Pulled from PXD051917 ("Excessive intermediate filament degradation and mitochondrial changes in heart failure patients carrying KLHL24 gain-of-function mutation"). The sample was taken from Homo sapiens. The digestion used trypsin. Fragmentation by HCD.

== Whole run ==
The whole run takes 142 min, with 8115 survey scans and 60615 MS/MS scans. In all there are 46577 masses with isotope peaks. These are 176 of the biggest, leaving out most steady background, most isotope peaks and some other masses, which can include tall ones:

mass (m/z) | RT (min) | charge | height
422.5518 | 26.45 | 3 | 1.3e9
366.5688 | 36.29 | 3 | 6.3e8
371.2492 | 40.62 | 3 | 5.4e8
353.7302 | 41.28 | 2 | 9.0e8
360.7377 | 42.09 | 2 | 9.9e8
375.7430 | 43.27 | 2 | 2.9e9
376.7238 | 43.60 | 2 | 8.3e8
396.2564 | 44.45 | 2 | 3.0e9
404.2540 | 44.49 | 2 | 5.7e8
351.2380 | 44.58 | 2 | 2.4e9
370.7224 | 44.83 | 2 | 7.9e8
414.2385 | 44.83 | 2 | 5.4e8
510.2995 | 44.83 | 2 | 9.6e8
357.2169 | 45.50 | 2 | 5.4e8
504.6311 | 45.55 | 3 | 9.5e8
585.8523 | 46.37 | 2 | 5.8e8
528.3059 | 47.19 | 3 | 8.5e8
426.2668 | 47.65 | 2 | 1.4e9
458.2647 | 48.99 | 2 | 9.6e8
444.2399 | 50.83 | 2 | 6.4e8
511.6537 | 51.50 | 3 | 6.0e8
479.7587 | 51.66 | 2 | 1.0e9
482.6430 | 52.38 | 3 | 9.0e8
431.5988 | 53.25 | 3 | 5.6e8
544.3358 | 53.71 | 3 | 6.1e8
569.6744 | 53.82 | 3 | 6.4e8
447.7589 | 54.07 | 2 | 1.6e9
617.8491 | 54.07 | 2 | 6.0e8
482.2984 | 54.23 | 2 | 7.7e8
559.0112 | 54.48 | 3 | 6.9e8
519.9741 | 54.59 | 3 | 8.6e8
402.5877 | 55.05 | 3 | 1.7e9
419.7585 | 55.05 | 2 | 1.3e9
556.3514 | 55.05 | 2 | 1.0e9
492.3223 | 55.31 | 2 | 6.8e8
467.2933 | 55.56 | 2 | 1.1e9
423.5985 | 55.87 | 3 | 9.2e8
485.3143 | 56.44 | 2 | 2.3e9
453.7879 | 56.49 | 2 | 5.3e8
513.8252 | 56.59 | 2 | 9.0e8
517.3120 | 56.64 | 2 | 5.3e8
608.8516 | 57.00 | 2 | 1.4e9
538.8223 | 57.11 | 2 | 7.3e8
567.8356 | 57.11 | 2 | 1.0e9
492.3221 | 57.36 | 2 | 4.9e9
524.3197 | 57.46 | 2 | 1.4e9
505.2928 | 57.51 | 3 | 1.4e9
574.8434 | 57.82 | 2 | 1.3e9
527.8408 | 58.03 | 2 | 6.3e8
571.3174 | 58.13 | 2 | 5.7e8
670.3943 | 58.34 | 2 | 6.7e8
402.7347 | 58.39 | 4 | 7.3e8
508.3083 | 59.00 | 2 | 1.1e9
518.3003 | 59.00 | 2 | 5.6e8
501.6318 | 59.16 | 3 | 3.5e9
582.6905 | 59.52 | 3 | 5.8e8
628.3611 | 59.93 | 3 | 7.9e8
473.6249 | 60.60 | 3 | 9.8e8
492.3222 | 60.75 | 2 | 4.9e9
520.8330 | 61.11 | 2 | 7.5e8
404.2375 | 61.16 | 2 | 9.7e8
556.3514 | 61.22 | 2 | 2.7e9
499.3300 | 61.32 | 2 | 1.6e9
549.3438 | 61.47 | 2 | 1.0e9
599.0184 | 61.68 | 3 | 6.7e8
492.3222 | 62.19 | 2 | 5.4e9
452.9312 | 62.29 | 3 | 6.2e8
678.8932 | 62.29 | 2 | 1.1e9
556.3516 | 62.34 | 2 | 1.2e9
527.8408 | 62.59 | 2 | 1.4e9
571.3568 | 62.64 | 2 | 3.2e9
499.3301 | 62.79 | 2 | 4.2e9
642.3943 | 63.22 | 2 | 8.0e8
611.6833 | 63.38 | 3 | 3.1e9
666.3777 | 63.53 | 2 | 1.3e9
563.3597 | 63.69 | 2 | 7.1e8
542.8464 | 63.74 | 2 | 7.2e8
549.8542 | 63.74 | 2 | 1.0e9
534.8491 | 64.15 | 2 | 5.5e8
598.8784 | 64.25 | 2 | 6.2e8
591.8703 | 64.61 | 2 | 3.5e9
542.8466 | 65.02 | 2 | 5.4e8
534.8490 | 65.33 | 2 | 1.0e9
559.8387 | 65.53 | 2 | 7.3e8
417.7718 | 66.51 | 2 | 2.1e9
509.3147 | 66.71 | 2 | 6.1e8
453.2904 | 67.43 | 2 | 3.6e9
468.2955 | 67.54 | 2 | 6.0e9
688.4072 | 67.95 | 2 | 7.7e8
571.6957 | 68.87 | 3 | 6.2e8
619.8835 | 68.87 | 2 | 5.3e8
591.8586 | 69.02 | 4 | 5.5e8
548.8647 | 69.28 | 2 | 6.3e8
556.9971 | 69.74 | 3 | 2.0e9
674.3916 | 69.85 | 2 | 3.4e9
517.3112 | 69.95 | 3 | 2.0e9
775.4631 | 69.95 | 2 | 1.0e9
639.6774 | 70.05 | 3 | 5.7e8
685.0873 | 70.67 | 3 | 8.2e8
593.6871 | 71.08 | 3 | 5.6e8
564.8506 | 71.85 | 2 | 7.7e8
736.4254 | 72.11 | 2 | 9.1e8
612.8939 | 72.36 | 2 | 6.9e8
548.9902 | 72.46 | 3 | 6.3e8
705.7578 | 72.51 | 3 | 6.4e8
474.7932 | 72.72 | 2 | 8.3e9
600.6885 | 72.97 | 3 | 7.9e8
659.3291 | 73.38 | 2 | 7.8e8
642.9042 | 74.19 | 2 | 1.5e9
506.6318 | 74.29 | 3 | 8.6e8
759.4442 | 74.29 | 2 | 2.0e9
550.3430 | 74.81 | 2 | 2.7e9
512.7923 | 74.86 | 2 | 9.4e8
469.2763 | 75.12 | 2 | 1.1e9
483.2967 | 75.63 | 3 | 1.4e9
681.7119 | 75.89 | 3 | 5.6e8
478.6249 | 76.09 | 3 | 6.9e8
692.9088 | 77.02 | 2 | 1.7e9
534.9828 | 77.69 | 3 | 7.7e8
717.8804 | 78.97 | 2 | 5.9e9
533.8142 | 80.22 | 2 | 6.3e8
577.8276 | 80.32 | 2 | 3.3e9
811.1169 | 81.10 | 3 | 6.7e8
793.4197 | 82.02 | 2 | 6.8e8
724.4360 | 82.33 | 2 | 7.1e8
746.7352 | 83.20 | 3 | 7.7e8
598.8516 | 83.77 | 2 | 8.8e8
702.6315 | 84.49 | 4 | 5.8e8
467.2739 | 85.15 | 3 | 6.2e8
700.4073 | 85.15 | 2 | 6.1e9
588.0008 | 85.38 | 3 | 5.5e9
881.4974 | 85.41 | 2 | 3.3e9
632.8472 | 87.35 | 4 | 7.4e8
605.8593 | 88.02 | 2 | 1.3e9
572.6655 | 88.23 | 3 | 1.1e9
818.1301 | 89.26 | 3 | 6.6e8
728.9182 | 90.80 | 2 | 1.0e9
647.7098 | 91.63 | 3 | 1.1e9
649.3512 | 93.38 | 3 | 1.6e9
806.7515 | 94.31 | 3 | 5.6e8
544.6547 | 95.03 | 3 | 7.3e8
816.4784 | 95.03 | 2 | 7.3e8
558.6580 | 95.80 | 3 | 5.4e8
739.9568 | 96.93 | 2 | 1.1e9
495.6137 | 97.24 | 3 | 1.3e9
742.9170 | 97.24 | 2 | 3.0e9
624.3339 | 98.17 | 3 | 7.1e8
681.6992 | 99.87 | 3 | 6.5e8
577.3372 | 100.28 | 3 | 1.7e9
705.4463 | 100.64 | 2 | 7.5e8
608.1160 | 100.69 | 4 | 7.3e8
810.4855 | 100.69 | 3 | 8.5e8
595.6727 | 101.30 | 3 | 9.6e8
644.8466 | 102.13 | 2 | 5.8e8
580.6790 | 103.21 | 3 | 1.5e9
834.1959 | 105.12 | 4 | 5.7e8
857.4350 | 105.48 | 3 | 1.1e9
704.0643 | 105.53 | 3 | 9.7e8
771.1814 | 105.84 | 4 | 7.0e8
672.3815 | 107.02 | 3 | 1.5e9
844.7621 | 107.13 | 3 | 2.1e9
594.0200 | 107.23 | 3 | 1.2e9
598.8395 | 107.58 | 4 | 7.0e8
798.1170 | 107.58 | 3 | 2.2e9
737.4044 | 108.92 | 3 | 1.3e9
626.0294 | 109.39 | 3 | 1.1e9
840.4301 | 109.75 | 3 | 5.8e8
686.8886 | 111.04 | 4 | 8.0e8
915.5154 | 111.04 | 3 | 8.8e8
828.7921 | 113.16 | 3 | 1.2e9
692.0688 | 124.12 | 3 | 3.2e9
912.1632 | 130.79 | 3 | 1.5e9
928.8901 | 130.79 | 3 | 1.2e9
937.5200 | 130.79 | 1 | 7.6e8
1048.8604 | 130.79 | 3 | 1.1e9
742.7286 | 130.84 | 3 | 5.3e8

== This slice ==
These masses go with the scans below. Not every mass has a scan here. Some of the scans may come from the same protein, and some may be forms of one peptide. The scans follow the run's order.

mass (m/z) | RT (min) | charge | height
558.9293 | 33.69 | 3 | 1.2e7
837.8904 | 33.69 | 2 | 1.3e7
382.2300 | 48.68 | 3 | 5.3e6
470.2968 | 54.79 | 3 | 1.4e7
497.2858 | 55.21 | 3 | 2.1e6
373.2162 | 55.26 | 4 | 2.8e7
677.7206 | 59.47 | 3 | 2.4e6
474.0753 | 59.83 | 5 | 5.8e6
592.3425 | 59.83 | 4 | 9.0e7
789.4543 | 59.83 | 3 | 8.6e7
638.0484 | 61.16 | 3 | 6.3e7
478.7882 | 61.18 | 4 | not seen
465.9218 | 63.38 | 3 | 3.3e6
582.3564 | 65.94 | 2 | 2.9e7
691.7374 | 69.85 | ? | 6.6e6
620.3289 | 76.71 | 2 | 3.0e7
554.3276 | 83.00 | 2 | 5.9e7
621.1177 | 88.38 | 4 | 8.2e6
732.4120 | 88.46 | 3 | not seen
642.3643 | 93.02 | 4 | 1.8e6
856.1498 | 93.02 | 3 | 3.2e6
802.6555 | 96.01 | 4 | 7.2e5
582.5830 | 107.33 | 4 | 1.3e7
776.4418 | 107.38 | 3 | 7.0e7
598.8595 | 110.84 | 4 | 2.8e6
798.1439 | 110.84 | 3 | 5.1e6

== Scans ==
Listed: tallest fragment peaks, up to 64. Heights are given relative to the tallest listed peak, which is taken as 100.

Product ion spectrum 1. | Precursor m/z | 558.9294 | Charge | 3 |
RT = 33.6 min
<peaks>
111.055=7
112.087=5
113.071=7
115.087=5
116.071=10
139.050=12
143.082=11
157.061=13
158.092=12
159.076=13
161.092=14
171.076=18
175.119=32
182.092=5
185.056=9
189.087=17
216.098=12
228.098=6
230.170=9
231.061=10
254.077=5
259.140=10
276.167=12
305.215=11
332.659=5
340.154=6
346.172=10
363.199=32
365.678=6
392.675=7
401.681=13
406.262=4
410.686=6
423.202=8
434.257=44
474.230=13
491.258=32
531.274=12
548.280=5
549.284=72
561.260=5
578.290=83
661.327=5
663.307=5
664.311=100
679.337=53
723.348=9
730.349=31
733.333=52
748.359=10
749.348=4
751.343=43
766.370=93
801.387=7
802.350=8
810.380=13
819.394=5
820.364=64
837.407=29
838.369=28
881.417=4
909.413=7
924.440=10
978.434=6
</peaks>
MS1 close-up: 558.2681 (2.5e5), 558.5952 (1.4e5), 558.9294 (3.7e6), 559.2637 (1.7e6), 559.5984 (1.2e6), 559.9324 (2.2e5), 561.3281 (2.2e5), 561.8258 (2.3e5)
First choice: (+304.21)-EDDSSASTSQSTR
P(correct): 0.99
Annotated peaks:
m/z 112.087: immonium R-NH3
m/z 158.092: y1-NH3+
m/z 159.076: int. SA
m/z 161.092: int. ST-CO
m/z 171.076: int. ST-H2O
m/z 175.119: y1+
m/z 189.087: int. ST
m/z 216.098: int. SQ
m/z 231.061: int. DD
m/z 259.140: y2-NH3+
m/z 276.167: y2+
m/z 305.215: tag ion
m/z 346.172: y3-NH3+
m/z 363.199: y3+
m/z 406.262: a1+
m/z 434.257: b1+
m/z 474.230: y4-NH3+
m/z 491.258: y4+
m/z 531.274: b2-H2O+
m/z 549.284: b2+
m/z 561.260: y5-NH3+
m/z 578.290: y5+
m/z 661.327: y6-H2O+
m/z 664.311: b3+
m/z 679.337: y6+
m/z 723.348: a4+
m/z 733.333: b4-H2O+
m/z 748.359: y7-H2O+
m/z 749.348: y7-NH3+
m/z 751.343: b4+
m/z 766.370: y7+
m/z 810.380: a5+
m/z 819.394: y8-H2O+
m/z 820.364: b5-H2O+
m/z 837.407: y8+
m/z 838.369: b5+
m/z 881.417: a6+
m/z 909.413: b6+
m/z 924.440: y9+
m/z 978.434: b7-H2O+

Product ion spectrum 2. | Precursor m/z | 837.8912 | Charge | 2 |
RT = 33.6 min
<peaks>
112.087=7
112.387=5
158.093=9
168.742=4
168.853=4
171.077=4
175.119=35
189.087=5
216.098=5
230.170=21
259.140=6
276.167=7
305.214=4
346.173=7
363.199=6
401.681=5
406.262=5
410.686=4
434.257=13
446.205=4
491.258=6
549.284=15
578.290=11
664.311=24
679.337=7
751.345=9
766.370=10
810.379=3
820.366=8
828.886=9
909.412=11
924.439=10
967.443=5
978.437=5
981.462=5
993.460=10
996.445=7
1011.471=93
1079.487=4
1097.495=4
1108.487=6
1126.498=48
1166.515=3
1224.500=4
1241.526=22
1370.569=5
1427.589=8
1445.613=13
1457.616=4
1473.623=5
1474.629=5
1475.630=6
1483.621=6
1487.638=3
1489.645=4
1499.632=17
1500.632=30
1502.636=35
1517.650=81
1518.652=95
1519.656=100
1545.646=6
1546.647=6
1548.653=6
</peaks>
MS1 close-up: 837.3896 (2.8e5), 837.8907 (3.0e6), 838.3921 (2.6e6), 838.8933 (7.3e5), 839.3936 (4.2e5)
The same neutral mass as scan 1, at another charge and at about the same time. The peaks in common include that scan's y1+, y2+, y3+, y4+, y5+, y6+, y7+ and y9+.
First choice: (+304.21)-EDDSSASTSQSTR
P(correct): 0.99
Annotated peaks:
m/z 112.087: immonium R-NH3
m/z 158.093: y1-NH3+
m/z 171.077: int. ST-H2O
m/z 175.119: y1+
m/z 189.087: int. ST
m/z 216.098: int. SQ
m/z 259.140: y2-NH3+
m/z 276.167: y2+
m/z 305.214: tag ion
m/z 346.173: y3-NH3+
m/z 363.199: y3+
m/z 406.262: a1+
m/z 434.257: b1+
m/z 491.258: y4+
m/z 549.284: b2+
m/z 578.290: y5+
m/z 664.311: b3+
m/z 679.337: y6+
m/z 751.345: b4+
m/z 766.370: y7+
m/z 820.366: b5-H2O+
m/z 828.886: parent-H2O++
m/z 909.412: b6+
m/z 924.439: y9+
m/z 978.437: b7-H2O+
m/z 993.460: y10-H2O+
m/z 996.445: b7+
m/z 1011.471: y10+
m/z 1079.487: b8-H2O+
m/z 1097.495: b8+
m/z 1108.487: y11-H2O+
m/z 1126.498: y11+
m/z 1166.515: b9-H2O+
m/z 1224.500: y12-NH3+
m/z 1241.526: y12+

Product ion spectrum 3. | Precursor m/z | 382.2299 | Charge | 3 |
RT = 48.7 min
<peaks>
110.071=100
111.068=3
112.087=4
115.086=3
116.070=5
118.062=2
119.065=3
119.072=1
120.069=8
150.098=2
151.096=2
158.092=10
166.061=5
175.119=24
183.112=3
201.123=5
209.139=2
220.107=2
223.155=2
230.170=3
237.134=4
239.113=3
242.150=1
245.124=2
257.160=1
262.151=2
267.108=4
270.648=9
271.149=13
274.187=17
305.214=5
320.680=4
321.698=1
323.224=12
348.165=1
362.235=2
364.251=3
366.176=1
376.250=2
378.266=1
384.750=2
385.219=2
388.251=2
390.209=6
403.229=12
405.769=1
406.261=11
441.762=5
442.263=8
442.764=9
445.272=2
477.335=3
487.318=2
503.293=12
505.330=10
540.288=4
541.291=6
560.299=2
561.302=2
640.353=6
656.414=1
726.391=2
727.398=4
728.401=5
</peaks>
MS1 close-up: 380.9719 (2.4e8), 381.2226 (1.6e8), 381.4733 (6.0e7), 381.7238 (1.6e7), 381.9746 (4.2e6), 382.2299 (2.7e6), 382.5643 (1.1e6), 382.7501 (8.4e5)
First choice: (+304.21)-TVHLQSR
P(correct): 0.99
Annotated peaks:
m/z 110.071: immonium H
m/z 112.087: immonium R-NH3
m/z 158.092: y1-NH3+
m/z 175.119: y1+
m/z 209.139: int. VH-CO
m/z 237.134: int. VH
m/z 242.150: int. LQ
m/z 245.124: y2-NH3+
m/z 262.151: y2+
m/z 305.214: tag ion
m/z 320.680: y5++
m/z 321.698: b3++
m/z 378.266: a1+
m/z 390.209: y3+
m/z 406.261: b1+
m/z 477.335: a2+
m/z 487.318: b2-H2O+
m/z 503.293: y4+
m/z 505.330: b2+
m/z 640.353: y5+

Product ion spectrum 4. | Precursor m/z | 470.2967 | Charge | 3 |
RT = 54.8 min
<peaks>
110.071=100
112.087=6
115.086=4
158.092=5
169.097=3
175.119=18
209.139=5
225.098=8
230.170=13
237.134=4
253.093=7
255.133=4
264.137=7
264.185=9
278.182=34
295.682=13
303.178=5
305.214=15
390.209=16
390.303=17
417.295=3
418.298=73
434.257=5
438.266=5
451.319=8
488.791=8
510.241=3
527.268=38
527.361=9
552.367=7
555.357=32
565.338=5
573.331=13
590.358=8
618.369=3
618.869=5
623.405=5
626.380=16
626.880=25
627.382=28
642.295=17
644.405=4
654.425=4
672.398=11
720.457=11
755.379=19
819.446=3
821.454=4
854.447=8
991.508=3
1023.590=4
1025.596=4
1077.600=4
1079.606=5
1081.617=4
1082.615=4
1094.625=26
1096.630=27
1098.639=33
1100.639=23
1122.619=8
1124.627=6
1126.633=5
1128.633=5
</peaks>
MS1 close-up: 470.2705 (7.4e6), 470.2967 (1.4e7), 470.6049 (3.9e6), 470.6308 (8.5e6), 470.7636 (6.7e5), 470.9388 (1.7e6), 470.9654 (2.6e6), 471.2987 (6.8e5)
First choice: (+304.21)-ERVPATK(+304.21)
P(correct): 0.90
Annotated peaks:
m/z 112.087: immonium R-NH3
m/z 295.682: b2++
m/z 305.214: tag ion
m/z 434.257: b1+
m/z 451.319: y1+
m/z 552.367: y2+
m/z 573.331: b2-NH3+
m/z 590.358: b2+
m/z 623.405: y3+
m/z 672.398: b3-NH3+
m/z 720.457: y4+
Another precursor seems to contribute: (+304.21)-IHVIDHSGAR [z=3] - y1+ 175.119, y3+ 303.178, y4+ 390.209, y5+ 527.268, b2+ 555.357, y6+ 642.295, b3+ 654.425, y7+ 755.379, y8+ 854.447, y9+ 991.508

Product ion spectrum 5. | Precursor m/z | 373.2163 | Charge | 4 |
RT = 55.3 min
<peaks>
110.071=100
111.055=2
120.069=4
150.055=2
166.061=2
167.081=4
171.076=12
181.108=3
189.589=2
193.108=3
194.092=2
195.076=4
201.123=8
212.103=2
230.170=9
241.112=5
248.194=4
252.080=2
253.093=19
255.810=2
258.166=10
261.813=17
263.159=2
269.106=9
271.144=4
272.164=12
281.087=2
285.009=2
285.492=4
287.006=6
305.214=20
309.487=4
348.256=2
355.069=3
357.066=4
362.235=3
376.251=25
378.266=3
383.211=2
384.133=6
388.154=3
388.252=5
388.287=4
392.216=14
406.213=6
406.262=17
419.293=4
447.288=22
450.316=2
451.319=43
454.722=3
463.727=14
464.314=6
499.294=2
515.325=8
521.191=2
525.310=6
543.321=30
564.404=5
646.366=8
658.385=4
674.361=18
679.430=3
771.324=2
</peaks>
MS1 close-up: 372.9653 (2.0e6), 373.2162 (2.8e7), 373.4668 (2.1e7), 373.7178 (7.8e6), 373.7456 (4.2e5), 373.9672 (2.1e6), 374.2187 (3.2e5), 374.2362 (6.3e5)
First choice: (+304.21)-THMHDLK(+304.21)
P(correct): 0.99
Annotated peaks:
m/z 110.071: immonium H
m/z 241.112: int. HM-CO
m/z 253.093: int. HD
m/z 263.159: b2-H2O++
m/z 269.106: int. HM
m/z 271.144: b4+++
m/z 272.164: b2++
m/z 305.214: tag ion
m/z 309.487: b5+++
m/z 378.266: a1+
m/z 384.133: int. MHD
m/z 406.213: b4++
m/z 406.262: b1+
m/z 451.319: y1+
m/z 454.722: b5-H2O++
m/z 463.727: b5++
m/z 515.325: a2+
m/z 521.191: int. HMHD
m/z 525.310: b2-H2O+
m/z 543.321: b2+
m/z 564.404: y2+
m/z 646.366: a3+
m/z 674.361: b3+
m/z 679.430: y3+

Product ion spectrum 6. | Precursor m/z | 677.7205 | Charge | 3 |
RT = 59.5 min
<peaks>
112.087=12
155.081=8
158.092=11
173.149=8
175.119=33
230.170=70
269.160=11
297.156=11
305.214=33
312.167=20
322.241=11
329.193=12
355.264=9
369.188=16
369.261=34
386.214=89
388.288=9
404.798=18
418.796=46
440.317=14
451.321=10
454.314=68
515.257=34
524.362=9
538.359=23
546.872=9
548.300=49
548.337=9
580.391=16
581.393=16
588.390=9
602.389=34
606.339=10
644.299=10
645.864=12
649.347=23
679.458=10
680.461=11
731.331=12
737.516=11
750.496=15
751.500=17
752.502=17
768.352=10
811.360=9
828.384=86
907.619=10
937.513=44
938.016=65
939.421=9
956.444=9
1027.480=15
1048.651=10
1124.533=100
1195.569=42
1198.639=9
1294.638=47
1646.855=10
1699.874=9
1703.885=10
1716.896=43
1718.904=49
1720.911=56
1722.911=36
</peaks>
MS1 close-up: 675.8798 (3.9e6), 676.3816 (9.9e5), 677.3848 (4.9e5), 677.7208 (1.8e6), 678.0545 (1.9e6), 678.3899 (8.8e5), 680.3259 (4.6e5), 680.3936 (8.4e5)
First choice: (+304.21)-K(+304.21)VAPAQPSEEGPGR
P(correct): 0.99
Annotated peaks:
m/z 112.087: immonium R-NH3
m/z 155.081: int. GP
m/z 158.092: y1-NH3+
m/z 175.119: y1+
m/z 297.156: int. PAQ
m/z 305.214: tag ion
m/z 312.167: y3-NH3+
m/z 329.193: y3+
m/z 369.188: y4-NH3+
m/z 369.261: b1++
m/z 386.214: y4+
m/z 418.796: b2++
m/z 454.314: b3++
m/z 515.257: y5+
m/z 538.359: b5++
m/z 602.389: b6++
m/z 644.299: y6+
m/z 731.331: y7+
m/z 737.516: b1+
m/z 811.360: y8-NH3+
m/z 828.384: y8+
m/z 907.619: b3+
m/z 939.421: y9-NH3+
m/z 956.444: y9+
m/z 1027.480: y10+
m/z 1124.533: y11+
m/z 1195.569: y12+
m/z 1294.638: y13+

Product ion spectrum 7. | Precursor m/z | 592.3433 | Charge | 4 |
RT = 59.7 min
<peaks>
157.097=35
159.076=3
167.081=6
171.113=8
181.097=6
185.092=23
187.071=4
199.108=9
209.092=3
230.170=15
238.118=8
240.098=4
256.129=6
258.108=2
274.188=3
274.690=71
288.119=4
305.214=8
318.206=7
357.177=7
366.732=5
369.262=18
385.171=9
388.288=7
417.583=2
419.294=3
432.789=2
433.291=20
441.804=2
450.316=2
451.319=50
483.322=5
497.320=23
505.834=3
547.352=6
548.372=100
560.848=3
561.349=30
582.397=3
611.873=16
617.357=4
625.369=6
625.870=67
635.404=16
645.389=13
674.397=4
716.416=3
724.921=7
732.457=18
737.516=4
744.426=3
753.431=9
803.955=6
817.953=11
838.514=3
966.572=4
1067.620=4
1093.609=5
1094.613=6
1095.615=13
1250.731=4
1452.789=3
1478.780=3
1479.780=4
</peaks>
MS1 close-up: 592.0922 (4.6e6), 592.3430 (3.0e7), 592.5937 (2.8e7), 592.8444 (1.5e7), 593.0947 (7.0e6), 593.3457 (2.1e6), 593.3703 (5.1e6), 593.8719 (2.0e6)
First choice: (+304.21)-K(+304.21)QQQEPTGEPSPK(+304.21)
P(correct): 0.99
Annotated peaks:
m/z 157.097: int. PS-CO
m/z 159.076: int. TG
m/z 167.081: int. PS-H2O
m/z 171.113: int. PT-CO
m/z 181.097: int. PT-H2O
m/z 185.092: int. PS
m/z 187.071: int. GE
m/z 199.108: int. PT
m/z 238.118: int. PTG-H2O
m/z 240.098: int. QE-H2O
m/z 256.129: int. PTG
m/z 258.108: int. QE
m/z 274.690: y2++
m/z 288.119: int. TGE
m/z 305.214: tag ion
m/z 318.206: y3++
m/z 366.732: y4++
m/z 369.262: b1++
m/z 385.171: int. EPTG
m/z 433.291: b2++
m/z 451.319: y1+
m/z 497.320: b3++
m/z 548.372: y2+
m/z 561.349: b4++
m/z 617.357: b5-NH3++
m/z 625.870: b5++
m/z 635.404: y3+
m/z 674.397: b6++
m/z 724.921: b7++
m/z 732.457: y4+
m/z 737.516: b1+
m/z 744.426: b8-H2O++
m/z 753.431: b8++
m/z 817.953: b9++
m/z 1250.731: b5+

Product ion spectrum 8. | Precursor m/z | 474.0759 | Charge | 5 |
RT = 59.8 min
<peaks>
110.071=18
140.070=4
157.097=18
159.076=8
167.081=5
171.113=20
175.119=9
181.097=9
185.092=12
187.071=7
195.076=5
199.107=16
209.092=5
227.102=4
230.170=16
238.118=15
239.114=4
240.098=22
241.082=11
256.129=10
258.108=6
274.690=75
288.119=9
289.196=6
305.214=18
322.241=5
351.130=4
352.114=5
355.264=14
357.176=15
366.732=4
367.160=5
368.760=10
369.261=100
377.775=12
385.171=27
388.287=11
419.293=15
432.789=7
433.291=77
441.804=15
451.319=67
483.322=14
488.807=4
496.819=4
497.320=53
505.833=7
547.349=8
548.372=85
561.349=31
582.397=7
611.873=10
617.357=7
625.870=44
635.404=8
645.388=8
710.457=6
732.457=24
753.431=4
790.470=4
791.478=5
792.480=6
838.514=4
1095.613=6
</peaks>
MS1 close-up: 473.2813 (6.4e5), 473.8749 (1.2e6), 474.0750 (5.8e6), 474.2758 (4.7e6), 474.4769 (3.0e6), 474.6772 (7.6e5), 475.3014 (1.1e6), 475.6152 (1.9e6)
The same neutral mass as scan 7, at another charge and at about the same time. The peaks in common include that scan's b5++, b8++, y1+, y2+, y2++, y3+, y4+ and y4++.
First choice: (+304.21)-K(+304.21)QQQEPTGEPSPK(+304.21)
P(correct): 0.99
Annotated peaks:
m/z 157.097: int. PS-CO
m/z 159.076: int. TG
m/z 167.081: int. PS-H2O
m/z 171.113: int. PT-CO
m/z 181.097: int. PT-H2O
m/z 185.092: int. PS
m/z 187.071: int. GE
m/z 199.107: int. PT
m/z 209.092: int. EP-H2O
m/z 227.102: int. EP
m/z 238.118: int. PTG-H2O
m/z 240.098: int. QE-H2O
m/z 256.129: int. PTG
m/z 258.108: int. QE
m/z 274.690: y2++
m/z 288.119: int. TGE
m/z 305.214: tag ion
m/z 366.732: y4++
m/z 369.261: b1++
m/z 385.171: int. EPTG
m/z 433.291: b2++
m/z 451.319: y1+
m/z 488.807: b3-NH3++
m/z 497.320: b3++
m/z 548.372: y2+
m/z 561.349: b4++
m/z 617.357: b5-NH3++
m/z 625.870: b5++
m/z 635.404: y3+
m/z 732.457: y4+
m/z 753.431: b8++

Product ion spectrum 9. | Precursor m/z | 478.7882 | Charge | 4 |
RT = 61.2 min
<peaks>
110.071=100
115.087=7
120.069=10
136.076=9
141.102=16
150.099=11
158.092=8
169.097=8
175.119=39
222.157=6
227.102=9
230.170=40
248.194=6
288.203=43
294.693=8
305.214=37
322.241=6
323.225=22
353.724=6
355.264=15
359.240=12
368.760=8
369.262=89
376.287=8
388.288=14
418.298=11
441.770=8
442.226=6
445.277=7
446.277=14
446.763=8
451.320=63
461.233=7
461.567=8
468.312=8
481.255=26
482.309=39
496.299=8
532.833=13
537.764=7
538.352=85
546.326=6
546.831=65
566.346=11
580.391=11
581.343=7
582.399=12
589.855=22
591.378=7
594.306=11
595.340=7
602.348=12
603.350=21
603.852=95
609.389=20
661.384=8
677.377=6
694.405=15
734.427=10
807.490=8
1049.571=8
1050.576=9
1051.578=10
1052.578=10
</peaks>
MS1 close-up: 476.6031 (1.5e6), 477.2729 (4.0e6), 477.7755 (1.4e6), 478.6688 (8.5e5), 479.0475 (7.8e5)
First choice: (+304.21)-K(+304.21)PEENPASK(+304.21)
P(correct): 0.99
Annotated peaks:
m/z 305.214: tag ion
m/z 353.724: y4++
m/z 369.262: b1++
m/z 451.320: y1+
m/z 482.309: b3++
m/z 538.352: y2+
m/z 546.831: b4++
m/z 591.378: y3-H2O+
m/z 595.340: b5-NH3++
m/z 603.852: b5++
m/z 609.389: y3+

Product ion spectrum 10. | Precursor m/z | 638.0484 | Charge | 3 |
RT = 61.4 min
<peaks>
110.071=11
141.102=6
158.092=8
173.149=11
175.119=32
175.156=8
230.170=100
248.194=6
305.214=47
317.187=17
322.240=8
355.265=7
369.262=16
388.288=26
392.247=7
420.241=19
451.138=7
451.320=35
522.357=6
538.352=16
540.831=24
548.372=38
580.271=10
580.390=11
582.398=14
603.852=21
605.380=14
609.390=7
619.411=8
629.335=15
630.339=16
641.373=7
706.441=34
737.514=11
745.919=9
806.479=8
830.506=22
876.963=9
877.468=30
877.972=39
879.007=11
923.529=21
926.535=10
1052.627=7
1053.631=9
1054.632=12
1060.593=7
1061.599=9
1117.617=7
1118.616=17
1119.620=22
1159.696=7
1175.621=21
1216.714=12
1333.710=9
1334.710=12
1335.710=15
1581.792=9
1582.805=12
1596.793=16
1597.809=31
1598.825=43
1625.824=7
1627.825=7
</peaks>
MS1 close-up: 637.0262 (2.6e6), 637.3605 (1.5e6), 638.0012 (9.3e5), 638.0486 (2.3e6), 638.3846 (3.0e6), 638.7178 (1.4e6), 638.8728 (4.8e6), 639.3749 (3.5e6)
The same neutral mass as scan 9, at another charge and at about the same time. The peaks in common include scan 9's b1++, b5++, y1+, y2+ and y3+.
First choice: (+304.21)-K(+304.21)PEENPASK(+304.21)
P(correct): 0.99
Annotated peaks:
m/z 305.214: tag ion
m/z 369.262: b1++
m/z 451.320: y1+
m/z 538.352: y2+
m/z 603.852: b5++
m/z 609.390: y3+
m/z 706.441: y4+
m/z 737.514: b1+
m/z 1175.621: y8+

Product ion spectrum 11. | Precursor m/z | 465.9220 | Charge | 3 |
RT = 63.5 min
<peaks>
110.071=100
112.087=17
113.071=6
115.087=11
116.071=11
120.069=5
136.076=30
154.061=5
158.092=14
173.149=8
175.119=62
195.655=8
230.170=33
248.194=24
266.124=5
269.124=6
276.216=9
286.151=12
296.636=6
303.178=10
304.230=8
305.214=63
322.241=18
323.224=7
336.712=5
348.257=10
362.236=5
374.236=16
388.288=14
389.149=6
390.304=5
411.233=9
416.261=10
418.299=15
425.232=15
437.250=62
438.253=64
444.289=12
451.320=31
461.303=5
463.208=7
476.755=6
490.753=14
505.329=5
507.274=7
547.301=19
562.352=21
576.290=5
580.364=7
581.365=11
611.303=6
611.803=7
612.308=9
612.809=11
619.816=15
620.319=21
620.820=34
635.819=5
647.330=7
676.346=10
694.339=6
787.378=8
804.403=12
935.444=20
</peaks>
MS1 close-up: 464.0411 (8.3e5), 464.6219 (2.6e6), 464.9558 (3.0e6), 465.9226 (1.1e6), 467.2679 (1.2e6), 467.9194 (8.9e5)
First choice: (+304.21)-RMQEMLQR
P(correct): 0.99
Annotated peaks:
m/z 112.087: immonium R-NH3
m/z 158.092: y1-NH3+
m/z 175.119: y1+
m/z 286.151: y2-NH3+
m/z 303.178: y2+
m/z 305.214: tag ion
m/z 416.261: y3+
m/z 425.232: b4++
m/z 490.753: b5++
m/z 547.301: y4+
m/z 676.346: y5+
m/z 787.378: y6-NH3+
m/z 804.403: y6+
m/z 935.444: y7+

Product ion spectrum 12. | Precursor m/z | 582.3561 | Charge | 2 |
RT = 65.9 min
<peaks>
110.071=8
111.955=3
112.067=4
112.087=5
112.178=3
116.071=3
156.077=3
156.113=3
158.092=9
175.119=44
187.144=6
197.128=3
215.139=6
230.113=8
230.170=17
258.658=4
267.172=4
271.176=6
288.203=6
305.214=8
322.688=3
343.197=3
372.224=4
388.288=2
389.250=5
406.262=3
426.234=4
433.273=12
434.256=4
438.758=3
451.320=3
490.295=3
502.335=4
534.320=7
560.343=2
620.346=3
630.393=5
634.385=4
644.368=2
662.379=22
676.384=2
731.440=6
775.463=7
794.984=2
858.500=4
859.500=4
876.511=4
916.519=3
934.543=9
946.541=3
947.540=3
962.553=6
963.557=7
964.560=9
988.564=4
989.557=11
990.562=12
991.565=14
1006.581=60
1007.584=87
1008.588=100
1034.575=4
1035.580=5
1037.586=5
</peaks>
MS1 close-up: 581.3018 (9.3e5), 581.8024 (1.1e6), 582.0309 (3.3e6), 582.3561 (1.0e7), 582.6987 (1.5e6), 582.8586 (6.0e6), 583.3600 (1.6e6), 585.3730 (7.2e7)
First choice: (+304.21)-QTQITLR
P(correct): 0.99
Annotated peaks:
m/z 112.087: immonium R-NH3
m/z 158.092: y1-NH3+
m/z 175.119: y1+
m/z 271.176: y2-NH3+
m/z 288.203: y2+
m/z 305.214: tag ion
m/z 343.197: int. TQI
m/z 372.224: y3-NH3+
m/z 389.250: y3+
m/z 433.273: b1+
m/z 502.335: y4+
m/z 534.320: b2+
m/z 630.393: y5+
m/z 634.385: a3+
m/z 644.368: b3-H2O+
m/z 662.379: b3+
m/z 731.440: y6+
m/z 775.463: b4+
m/z 858.500: b5-H2O+
m/z 859.500: b5-H2O+ isotope
m/z 876.511: b5+

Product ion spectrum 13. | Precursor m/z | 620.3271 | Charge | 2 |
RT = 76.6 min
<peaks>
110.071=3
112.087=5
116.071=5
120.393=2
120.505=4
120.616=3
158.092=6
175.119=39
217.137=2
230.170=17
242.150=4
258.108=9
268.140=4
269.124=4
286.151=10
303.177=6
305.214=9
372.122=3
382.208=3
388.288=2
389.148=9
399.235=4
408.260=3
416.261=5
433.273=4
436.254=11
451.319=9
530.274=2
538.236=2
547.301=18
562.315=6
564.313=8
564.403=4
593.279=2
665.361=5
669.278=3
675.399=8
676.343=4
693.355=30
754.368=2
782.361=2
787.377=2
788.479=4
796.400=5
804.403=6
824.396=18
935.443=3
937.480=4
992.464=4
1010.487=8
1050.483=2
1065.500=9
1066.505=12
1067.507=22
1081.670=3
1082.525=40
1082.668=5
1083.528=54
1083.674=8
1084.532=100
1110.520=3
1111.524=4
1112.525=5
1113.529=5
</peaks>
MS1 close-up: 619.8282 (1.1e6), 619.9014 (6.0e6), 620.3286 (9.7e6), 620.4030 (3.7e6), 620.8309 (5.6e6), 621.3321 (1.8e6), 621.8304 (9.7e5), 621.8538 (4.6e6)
Relative to scan 11, this peptide measures about 156.10 Da lighter. The peaks in common include scan 11's y1+, y2+, y3+, y4+, y5+ and y6+.
First choice: (+304.21)-MQEMLQR
P(correct): 0.99
Annotated peaks:
m/z 112.087: immonium R-NH3
m/z 158.092: y1-NH3+
m/z 175.119: y1+
m/z 286.151: y2-NH3+
m/z 303.177: y2+
m/z 305.214: tag ion
m/z 389.148: int. QEM
m/z 399.235: y3-NH3+
m/z 408.260: a1+
m/z 416.261: y3+
m/z 436.254: b1+
m/z 530.274: y4-NH3+
m/z 547.301: y4+
m/z 564.313: b2+
m/z 665.361: a3+
m/z 676.343: y5+
m/z 693.355: b3+
m/z 787.377: y6-NH3+
m/z 796.400: a4+
m/z 804.403: y6+
m/z 824.396: b4+
m/z 937.480: b5+

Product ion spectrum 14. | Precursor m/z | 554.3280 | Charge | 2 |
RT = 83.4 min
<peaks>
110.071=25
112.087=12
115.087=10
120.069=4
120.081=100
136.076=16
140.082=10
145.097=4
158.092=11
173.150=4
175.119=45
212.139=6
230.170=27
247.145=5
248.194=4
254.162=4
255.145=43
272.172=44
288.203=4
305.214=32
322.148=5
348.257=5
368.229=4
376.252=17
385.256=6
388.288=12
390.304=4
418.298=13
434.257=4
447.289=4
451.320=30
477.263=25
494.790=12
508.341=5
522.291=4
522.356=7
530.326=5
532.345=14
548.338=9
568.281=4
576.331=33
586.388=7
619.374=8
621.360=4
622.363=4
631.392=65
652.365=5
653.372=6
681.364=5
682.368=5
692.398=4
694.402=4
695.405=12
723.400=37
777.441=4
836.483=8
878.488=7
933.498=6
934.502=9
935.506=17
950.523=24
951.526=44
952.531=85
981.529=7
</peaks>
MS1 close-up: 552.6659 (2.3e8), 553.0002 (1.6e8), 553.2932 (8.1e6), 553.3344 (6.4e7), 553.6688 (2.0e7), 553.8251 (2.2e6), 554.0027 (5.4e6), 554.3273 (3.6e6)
First choice: (+304.21)-GDVFIPR
P(correct): 0.95
Annotated peaks:
m/z 112.087: immonium R-NH3
m/z 120.081: immonium F
m/z 158.092: y1-NH3+
m/z 175.119: y1+
m/z 247.145: int. VF
m/z 254.162: y2-H2O+
m/z 255.145: y2-NH3+
m/z 272.172: y2+
m/z 305.214: tag ion
m/z 368.229: y3-NH3+
m/z 385.256: y3+
m/z 477.263: b2+
m/z 548.338: a3+
m/z 576.331: b3+
m/z 631.392: y5+
m/z 695.405: a4+
m/z 723.400: b4+
m/z 836.483: b5+

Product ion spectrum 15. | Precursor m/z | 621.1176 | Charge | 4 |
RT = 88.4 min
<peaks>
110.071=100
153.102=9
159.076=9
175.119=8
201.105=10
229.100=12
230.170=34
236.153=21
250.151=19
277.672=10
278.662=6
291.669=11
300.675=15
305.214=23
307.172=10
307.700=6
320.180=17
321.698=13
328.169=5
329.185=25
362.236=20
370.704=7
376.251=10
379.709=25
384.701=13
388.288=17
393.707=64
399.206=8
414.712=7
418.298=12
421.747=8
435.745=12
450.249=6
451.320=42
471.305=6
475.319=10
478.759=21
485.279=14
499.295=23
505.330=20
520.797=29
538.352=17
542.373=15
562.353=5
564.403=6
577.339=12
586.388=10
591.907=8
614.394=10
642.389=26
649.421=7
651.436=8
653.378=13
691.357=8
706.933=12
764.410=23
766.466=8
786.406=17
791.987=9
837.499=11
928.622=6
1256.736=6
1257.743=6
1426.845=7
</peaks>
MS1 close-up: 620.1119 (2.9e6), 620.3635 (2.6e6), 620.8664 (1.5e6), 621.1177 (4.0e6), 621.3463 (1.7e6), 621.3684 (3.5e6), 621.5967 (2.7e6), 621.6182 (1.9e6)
First choice: (+304.21)-GHTGEIGLDDVSLK(+304.21)K(+304.21)
P(correct): 0.98
Annotated peaks:
m/z 110.071: immonium H
m/z 159.076: int. TG
m/z 250.151: b2++
m/z 291.669: b3-H2O++
m/z 300.675: b3++
m/z 305.214: tag ion
m/z 320.180: b4-H2O++
m/z 329.185: b4++
m/z 362.236: b1+
m/z 384.701: b5-H2O++
m/z 393.707: b5++
m/z 450.249: b6++
m/z 451.320: y1+
m/z 471.305: a2+
m/z 478.759: b7++
m/z 499.295: b2+
m/z 542.373: y4++
m/z 591.907: y5++
m/z 649.421: y6++
m/z 706.933: y7++
m/z 786.406: b5+
m/z 791.987: y9++
Another precursor seems to contribute: (+304.21)-LSHPMVAIPEHEALDSK(+304.21) [z=4] - b2+ 505.330, y2+ 538.352, b3+ 642.389, y3+ 653.378, y4+ 766.466, y5+ 837.499

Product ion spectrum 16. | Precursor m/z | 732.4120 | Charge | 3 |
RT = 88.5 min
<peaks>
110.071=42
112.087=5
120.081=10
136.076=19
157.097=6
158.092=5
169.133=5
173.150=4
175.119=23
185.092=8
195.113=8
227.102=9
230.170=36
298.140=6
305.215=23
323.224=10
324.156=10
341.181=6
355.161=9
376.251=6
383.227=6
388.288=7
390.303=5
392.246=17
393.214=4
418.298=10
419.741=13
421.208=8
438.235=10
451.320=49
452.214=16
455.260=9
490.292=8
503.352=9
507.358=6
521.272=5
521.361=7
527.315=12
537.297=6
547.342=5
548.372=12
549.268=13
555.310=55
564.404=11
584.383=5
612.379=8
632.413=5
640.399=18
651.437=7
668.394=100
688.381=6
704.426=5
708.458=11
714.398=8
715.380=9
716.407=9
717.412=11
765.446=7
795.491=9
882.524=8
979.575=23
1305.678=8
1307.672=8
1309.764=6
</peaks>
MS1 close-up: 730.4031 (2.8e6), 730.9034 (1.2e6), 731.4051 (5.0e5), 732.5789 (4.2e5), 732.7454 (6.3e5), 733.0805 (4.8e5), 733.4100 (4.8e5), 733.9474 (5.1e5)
First choice: (+304.21)-SYLPPPEQPSSGSLK(+304.21)
P(correct): 0.99
Annotated peaks:
m/z 136.076: immonium Y
m/z 157.097: int. PS-CO
m/z 185.092: int. PS
m/z 195.113: int. PP
m/z 227.102: int. PE
m/z 305.215: tag ion
m/z 324.156: int. PPE
m/z 355.161: int. PEQ
m/z 392.246: b1+
m/z 421.208: int. PPPE
m/z 451.320: y1+
m/z 452.214: int. PPEQ
m/z 490.292: y7++
m/z 527.315: a2+
m/z 537.297: b2-H2O+
m/z 549.268: int. PPPEQ
m/z 555.310: b2+
m/z 564.404: y2+
m/z 640.399: a3+
m/z 651.437: y3+
m/z 668.394: b3+
m/z 708.458: y4+
m/z 765.446: b4+
m/z 795.491: y5+
m/z 882.524: y6+
m/z 979.575: y7+

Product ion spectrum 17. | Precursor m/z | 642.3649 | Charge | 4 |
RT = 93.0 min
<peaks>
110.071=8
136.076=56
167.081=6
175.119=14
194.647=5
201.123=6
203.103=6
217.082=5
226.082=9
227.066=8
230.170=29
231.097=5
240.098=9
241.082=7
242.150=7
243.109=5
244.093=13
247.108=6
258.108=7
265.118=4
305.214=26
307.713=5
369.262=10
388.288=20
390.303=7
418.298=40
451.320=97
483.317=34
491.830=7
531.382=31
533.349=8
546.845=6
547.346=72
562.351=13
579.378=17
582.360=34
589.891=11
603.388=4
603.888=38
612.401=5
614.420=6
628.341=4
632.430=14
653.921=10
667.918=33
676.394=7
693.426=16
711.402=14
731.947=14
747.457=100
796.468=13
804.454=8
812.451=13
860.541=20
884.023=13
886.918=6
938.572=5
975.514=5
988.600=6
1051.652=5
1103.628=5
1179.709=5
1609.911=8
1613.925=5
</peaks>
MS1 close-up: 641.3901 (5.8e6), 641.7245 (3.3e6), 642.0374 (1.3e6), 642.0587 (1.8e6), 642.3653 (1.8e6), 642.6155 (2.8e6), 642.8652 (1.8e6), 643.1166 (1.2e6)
First choice: (+304.21)-K(+304.21)VEQLQQEYTEMK(+304.21)
P(correct): 0.99
Annotated peaks:
m/z 136.076: immonium Y
m/z 203.103: int. TE-CO
m/z 231.097: int. TE
m/z 240.098: int. EQ-H2O
m/z 242.150: int. QL
m/z 247.108: int. YT-H2O
m/z 258.108: int. EQ
m/z 265.118: int. YT
m/z 305.214: tag ion
m/z 369.262: b1++
m/z 451.320: y1+
m/z 483.317: b3++
m/z 547.346: b4++
m/z 582.360: y2+
m/z 603.888: b5++
m/z 667.918: b6++
m/z 711.402: y3+
m/z 731.947: b7++
m/z 796.468: b8++
m/z 812.451: y4+
m/z 975.514: y5+
Another precursor seems to contribute: (+304.21)-LITDLQDQNQK(+304.21) [z=3] - b2+ 531.382, y2+ 579.378, b3+ 632.430, y3+ 693.426, b4+ 747.457, b5+ 860.541, b6+ 988.600, b7+ 1103.628

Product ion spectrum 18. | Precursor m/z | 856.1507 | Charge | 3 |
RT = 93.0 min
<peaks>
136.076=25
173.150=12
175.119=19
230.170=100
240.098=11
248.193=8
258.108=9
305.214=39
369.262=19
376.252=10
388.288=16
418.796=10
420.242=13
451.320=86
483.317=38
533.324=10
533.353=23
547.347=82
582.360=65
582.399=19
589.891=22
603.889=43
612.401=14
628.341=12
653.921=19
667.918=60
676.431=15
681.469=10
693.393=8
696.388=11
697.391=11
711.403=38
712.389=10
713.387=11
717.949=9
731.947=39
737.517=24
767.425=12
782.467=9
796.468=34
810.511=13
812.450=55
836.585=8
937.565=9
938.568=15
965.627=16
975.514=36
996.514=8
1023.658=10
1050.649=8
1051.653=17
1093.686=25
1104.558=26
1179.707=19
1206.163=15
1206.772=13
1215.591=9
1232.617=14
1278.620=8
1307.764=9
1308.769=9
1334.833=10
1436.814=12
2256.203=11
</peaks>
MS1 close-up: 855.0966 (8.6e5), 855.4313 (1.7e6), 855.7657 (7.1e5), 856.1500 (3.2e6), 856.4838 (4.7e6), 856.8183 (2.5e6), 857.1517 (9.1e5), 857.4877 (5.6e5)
The same neutral mass as scan 17, in a different charge state and at about the same time. Recurring here: scan 17's b6++, b7++, b8++, y1+, y2+, y3+, y4+ and y5+.
First choice: (+304.21)-K(+304.21)VEQLQQEYTEMK(+304.21)
P(correct): 0.99
Annotated peaks:
m/z 136.076: immonium Y
m/z 240.098: int. EQ-H2O
m/z 258.108: int. EQ
m/z 305.214: tag ion
m/z 369.262: b1++
m/z 418.796: b2++
m/z 451.320: y1+
m/z 483.317: b3++
m/z 547.347: b4++
m/z 582.360: y2+
m/z 603.889: b5++
m/z 667.918: b6++
m/z 693.393: y3-H2O+
m/z 711.403: y3+
m/z 731.947: b7++
m/z 737.517: b1+
m/z 796.468: b8++
m/z 812.450: y4+
m/z 836.585: b2+
m/z 965.627: b3+
m/z 975.514: y5+
m/z 1093.686: b4+
m/z 1104.558: y6+
m/z 1206.772: b5+
m/z 1215.591: y7-NH3+
m/z 1232.617: y7+
m/z 1334.833: b6+

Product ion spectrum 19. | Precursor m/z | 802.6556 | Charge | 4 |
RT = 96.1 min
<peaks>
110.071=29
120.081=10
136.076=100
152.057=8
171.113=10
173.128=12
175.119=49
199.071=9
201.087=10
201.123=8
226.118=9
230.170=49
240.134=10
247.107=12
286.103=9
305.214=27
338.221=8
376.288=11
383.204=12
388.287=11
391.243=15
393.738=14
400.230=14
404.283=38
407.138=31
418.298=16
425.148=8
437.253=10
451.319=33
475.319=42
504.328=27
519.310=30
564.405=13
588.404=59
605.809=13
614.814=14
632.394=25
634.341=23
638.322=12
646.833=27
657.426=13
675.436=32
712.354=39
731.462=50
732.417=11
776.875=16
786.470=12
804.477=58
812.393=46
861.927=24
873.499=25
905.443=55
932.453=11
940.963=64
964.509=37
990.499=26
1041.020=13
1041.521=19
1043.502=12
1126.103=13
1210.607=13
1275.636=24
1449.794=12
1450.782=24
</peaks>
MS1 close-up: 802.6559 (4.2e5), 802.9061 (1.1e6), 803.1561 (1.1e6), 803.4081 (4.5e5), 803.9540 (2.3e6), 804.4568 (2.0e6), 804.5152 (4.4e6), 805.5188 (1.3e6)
First choice: (+304.21)-VALSEC(+57.02)YTVASVAEMPQNYRPHPQR
P(correct): 0.99
Annotated peaks:
m/z 110.071: immonium H
m/z 136.076: immonium Y
m/z 171.113: int. VA
m/z 173.128: int. LS-CO
m/z 175.119: y1+
m/z 201.087: int. AE
m/z 201.123: int. LS
m/z 226.118: int. PQ
m/z 305.214: tag ion
m/z 376.288: a1+
m/z 383.204: y3-NH3+
m/z 400.230: y3+
m/z 404.283: b1+
m/z 407.138: int. C(+57.02)YT-H2O
m/z 425.148: int. C(+57.02)YT
m/z 475.319: b2+
m/z 588.404: b3+
m/z 634.341: y5+
m/z 638.322: y10-NH3++
m/z 646.833: y10++
m/z 657.426: b4-H2O+
m/z 675.436: b4+
m/z 712.354: y11++
m/z 776.875: y12++
m/z 786.470: b5-H2O+
m/z 804.477: b5+
m/z 812.393: y13++
m/z 861.927: y14++
m/z 905.443: y15++
m/z 932.453: y16-NH3++
m/z 940.963: y16++
m/z 964.509: b6+
m/z 990.499: y17++
m/z 1041.020: y18++
m/z 1041.521: y18++ isotope
m/z 1210.607: b8-H2O+
m/z 1275.636: y10-NH3+

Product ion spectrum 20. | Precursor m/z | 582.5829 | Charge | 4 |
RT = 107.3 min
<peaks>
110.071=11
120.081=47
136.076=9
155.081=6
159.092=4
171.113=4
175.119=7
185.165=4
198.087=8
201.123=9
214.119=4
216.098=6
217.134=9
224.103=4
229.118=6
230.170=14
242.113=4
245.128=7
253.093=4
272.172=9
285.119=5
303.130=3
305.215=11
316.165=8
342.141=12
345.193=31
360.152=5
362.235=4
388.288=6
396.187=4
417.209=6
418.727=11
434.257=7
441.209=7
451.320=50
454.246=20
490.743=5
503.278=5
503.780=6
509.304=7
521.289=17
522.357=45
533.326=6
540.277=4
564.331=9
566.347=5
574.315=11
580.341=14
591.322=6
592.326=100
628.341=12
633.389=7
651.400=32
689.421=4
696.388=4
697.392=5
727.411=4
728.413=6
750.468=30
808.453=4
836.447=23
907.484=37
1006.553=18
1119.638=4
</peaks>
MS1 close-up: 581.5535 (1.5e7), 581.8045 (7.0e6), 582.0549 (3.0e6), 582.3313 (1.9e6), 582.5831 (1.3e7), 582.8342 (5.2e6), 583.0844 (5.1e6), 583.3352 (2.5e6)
First choice: (+304.21)-ESAPFAVIGSNTVVEAK(+304.21)
P(correct): 0.99
Annotated peaks:
m/z 120.081: immonium F
m/z 171.113: int. AV
m/z 198.087: int. NT-H2O
m/z 201.123: int. TV
m/z 216.098: int. NT
m/z 217.134: int. PF-CO
m/z 229.118: int. VE
m/z 245.128: int. PF
m/z 285.119: int. SNT-H2O
m/z 303.130: int. SNT
m/z 305.215: tag ion
m/z 316.165: int. APF
m/z 360.152: int. GSNT
m/z 434.257: b1+
m/z 451.320: y1+
m/z 503.278: b2-H2O+
m/z 521.289: b2+
m/z 522.357: y2+
m/z 564.331: a3+
m/z 574.315: b3-H2O+
m/z 592.326: b3+
m/z 633.389: y3-H2O+
m/z 651.400: y3+
m/z 750.468: y4+
m/z 808.453: a5+
m/z 836.447: b5+
m/z 907.484: b6+
m/z 1006.553: b7+
m/z 1119.638: b8+

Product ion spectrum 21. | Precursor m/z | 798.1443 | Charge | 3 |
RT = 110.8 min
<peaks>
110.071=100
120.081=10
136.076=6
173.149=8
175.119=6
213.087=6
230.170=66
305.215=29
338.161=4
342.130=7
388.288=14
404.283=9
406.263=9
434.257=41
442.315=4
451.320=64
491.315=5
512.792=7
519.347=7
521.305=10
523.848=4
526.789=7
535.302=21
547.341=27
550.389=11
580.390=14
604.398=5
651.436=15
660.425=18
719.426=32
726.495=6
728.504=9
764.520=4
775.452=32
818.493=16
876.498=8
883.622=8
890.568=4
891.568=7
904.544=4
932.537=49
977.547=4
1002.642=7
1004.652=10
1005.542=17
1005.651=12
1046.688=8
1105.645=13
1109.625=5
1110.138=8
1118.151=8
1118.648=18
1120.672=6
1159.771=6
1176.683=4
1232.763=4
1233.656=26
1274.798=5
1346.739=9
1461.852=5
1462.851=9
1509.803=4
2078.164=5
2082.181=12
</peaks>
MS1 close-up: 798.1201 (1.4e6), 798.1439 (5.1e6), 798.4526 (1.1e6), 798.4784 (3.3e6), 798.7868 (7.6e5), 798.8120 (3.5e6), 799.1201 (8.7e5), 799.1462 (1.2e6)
First choice: (+304.21)-ELLDTELDLYK(+304.21)K(+304.21)
P(correct): 0.99
Annotated peaks:
m/z 136.076: immonium Y
m/z 305.215: tag ion
m/z 406.263: a1+
m/z 434.257: b1+
m/z 442.315: y2++
m/z 451.320: y1+
m/z 519.347: a2+
m/z 523.848: y3++
m/z 547.341: b2+
m/z 580.390: y4++
m/z 660.425: b3+
m/z 775.452: b4+
m/z 876.498: b5+
m/z 883.622: y2+
m/z 977.547: a6+
m/z 1005.542: b6+
m/z 1046.688: y3+
m/z 1159.771: y4+
m/z 1233.656: b8+
m/z 1274.798: y5+
m/z 1346.739: b9+
m/z 1509.803: b10+
Another precursor seems to contribute: (+304.21)-VSLDVNHFAPDELTVK(+304.21) [z=3] - b2+ 491.315, y2+ 550.389, b3+ 604.398, y3+ 651.436, b4+ 719.426, y4+ 764.520, b5+ 818.493, b6+ 932.537, y7+ 1105.645, y8+ 1176.683

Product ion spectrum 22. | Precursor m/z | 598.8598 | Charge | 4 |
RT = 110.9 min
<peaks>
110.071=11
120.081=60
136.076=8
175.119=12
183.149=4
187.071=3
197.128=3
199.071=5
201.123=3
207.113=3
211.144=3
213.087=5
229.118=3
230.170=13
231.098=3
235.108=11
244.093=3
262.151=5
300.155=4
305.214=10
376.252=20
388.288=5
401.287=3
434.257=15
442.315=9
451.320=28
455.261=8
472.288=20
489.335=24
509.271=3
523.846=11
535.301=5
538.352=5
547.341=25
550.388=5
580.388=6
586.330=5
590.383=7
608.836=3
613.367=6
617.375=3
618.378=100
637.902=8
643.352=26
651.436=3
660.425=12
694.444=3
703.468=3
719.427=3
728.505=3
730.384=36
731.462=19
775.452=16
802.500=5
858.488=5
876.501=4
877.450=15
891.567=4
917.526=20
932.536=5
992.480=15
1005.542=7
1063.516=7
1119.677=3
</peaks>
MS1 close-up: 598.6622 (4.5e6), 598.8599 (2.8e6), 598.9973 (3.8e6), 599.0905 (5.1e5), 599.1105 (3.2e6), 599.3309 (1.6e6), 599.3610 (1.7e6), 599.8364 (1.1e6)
The same neutral mass as scan 21, in a different charge state and at about the same time. The peaks in common include scan 21's b3+, b4+, b5+, b6+, y1+, y2++, y3++ and y4++.
First choice: (+304.21)-ELLDTELDLYK(+304.21)K(+304.21)
P(correct): 0.99
Annotated peaks:
m/z 136.076: immonium Y
m/z 305.214: tag ion
m/z 434.257: b1+
m/z 442.315: y2++
m/z 451.320: y1+
m/z 523.846: y3++
m/z 547.341: b2+
m/z 580.388: y4++
m/z 637.902: y5++
m/z 660.425: b3+
m/z 694.444: y6++
m/z 775.452: b4+
m/z 858.488: b5-H2O+
m/z 876.501: b5+
m/z 1005.542: b6+
Another precursor seems to contribute: (+304.21)-ALEIADFSGNPLSR [z=3] - y1+ 175.119, y2+ 262.151, y4+ 472.288, b2+ 489.335, y5+ 586.330, b3+ 618.378, y6+ 643.352, y7+ 730.384, b4+ 731.462, b5+ 802.500, y8+ 877.450, b6+ 917.526, y9+ 992.480, y10+ 1063.516

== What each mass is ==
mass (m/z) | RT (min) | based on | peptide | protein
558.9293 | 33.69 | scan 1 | (+304.21)-EDDSSASTSQSTR | EIF4B
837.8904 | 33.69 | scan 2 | (+304.21)-EDDSSASTSQSTR | EIF4B
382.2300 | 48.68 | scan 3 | (+304.21)-TVHLQSR | USE1
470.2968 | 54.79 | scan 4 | (+304.21)-ERVPATK(+304.21) | USE1
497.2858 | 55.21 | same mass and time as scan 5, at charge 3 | (+304.21)-THMHDLK(+304.21) | SEPTIN5
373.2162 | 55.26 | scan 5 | (+304.21)-THMHDLK(+304.21) | SEPTIN5
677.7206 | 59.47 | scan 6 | (+304.21)-K(+304.21)VAPAQPSEEGPGR | EIF4B
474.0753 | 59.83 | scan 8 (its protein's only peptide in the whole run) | (+304.21)-K(+304.21)QQQEPTGEPSPK(+304.21) | HMGA2 (rests on one peptide)
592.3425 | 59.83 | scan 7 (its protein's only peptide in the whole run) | (+304.21)-K(+304.21)QQQEPTGEPSPK(+304.21) | HMGA2 (rests on one peptide)
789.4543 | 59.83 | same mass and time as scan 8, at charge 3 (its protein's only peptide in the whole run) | (+304.21)-K(+304.21)QQQEPTGEPSPK(+304.21) | HMGA2 (rests on one peptide)
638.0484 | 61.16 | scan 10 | (+304.21)-K(+304.21)PEENPASK(+304.21) | EIF4B
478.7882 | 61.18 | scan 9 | (+304.21)-K(+304.21)PEENPASK(+304.21) | EIF4B
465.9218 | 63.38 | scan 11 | (+304.21)-RMQEMLQR | SEPTIN5
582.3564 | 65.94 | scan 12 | (+304.21)-QTQITLR | NPNT
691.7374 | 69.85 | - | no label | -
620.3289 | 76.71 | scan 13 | (+304.21)-MQEMLQR | SEPTIN5
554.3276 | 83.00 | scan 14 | (+304.21)-GDVFIPR | NPNT
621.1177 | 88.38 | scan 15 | (+304.21)-GHTGEIGLDDVSLK(+304.21)K(+304.21) | NPNT
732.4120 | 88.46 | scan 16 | (+304.21)-SYLPPPEQPSSGSLK(+304.21) | RBM26
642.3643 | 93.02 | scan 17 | (+304.21)-K(+304.21)VEQLQQEYTEMK(+304.21) | TRIM25
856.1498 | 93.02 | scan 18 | (+304.21)-K(+304.21)VEQLQQEYTEMK(+304.21) | TRIM25
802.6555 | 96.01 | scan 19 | (+304.21)-VALSEC(+57.02)YTVASVAEMPQNYRPHPQR | TRIM25
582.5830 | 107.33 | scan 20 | (+304.21)-ESAPFAVIGSNTVVEAK(+304.21) | SEPTIN5
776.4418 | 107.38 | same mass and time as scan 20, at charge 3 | (+304.21)-ESAPFAVIGSNTVVEAK(+304.21) | SEPTIN5
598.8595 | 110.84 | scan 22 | (+304.21)-ELLDTELDLYK(+304.21)K(+304.21) | RBM26
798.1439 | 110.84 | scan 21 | (+304.21)-ELLDTELDLYK(+304.21)K(+304.21) | RBM26

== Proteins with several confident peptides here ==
- Scans 1, 2, 6, 9 and 10: 3 peptides of Eukaryotic translation initiation factor 4B (EIF4B, P23588). These scans cover residues 344-356, 511-524 and 578-586 of its 611 residues.
- Scans 3 and 4: 2 peptides of Vesicle transport protein USE1 (USE1, Q9NZ43). These scans cover residues 101-114 of its 259 residues.
- Scans 5, 11, 13 and 20: 4 peptides of Septin-5 (SEPTIN5, Q99719). These scans cover residues 240-256, 290-296 and 354-361 of its 369 residues.
- Scans 12, 14 and 15: 3 peptides of Nephronectin (NPNT, Q6UXI9). These scans cover residues 383-389, 522-528 and 544-558 of its 565 residues.
- Scans 16, 21 and 22: 2 peptides of RNA-binding protein 26 (RBM26, Q5T8P6). These scans cover residues 80-94 and 813-824 of its 1007 residues.
- Scans 17, 18 and 19: 2 peptides of E3 ubiquitin/ISG15 ligase TRIM25 (TRIM25, Q14258). These scans cover residues 237-249 and 470-494 of its 630 residues.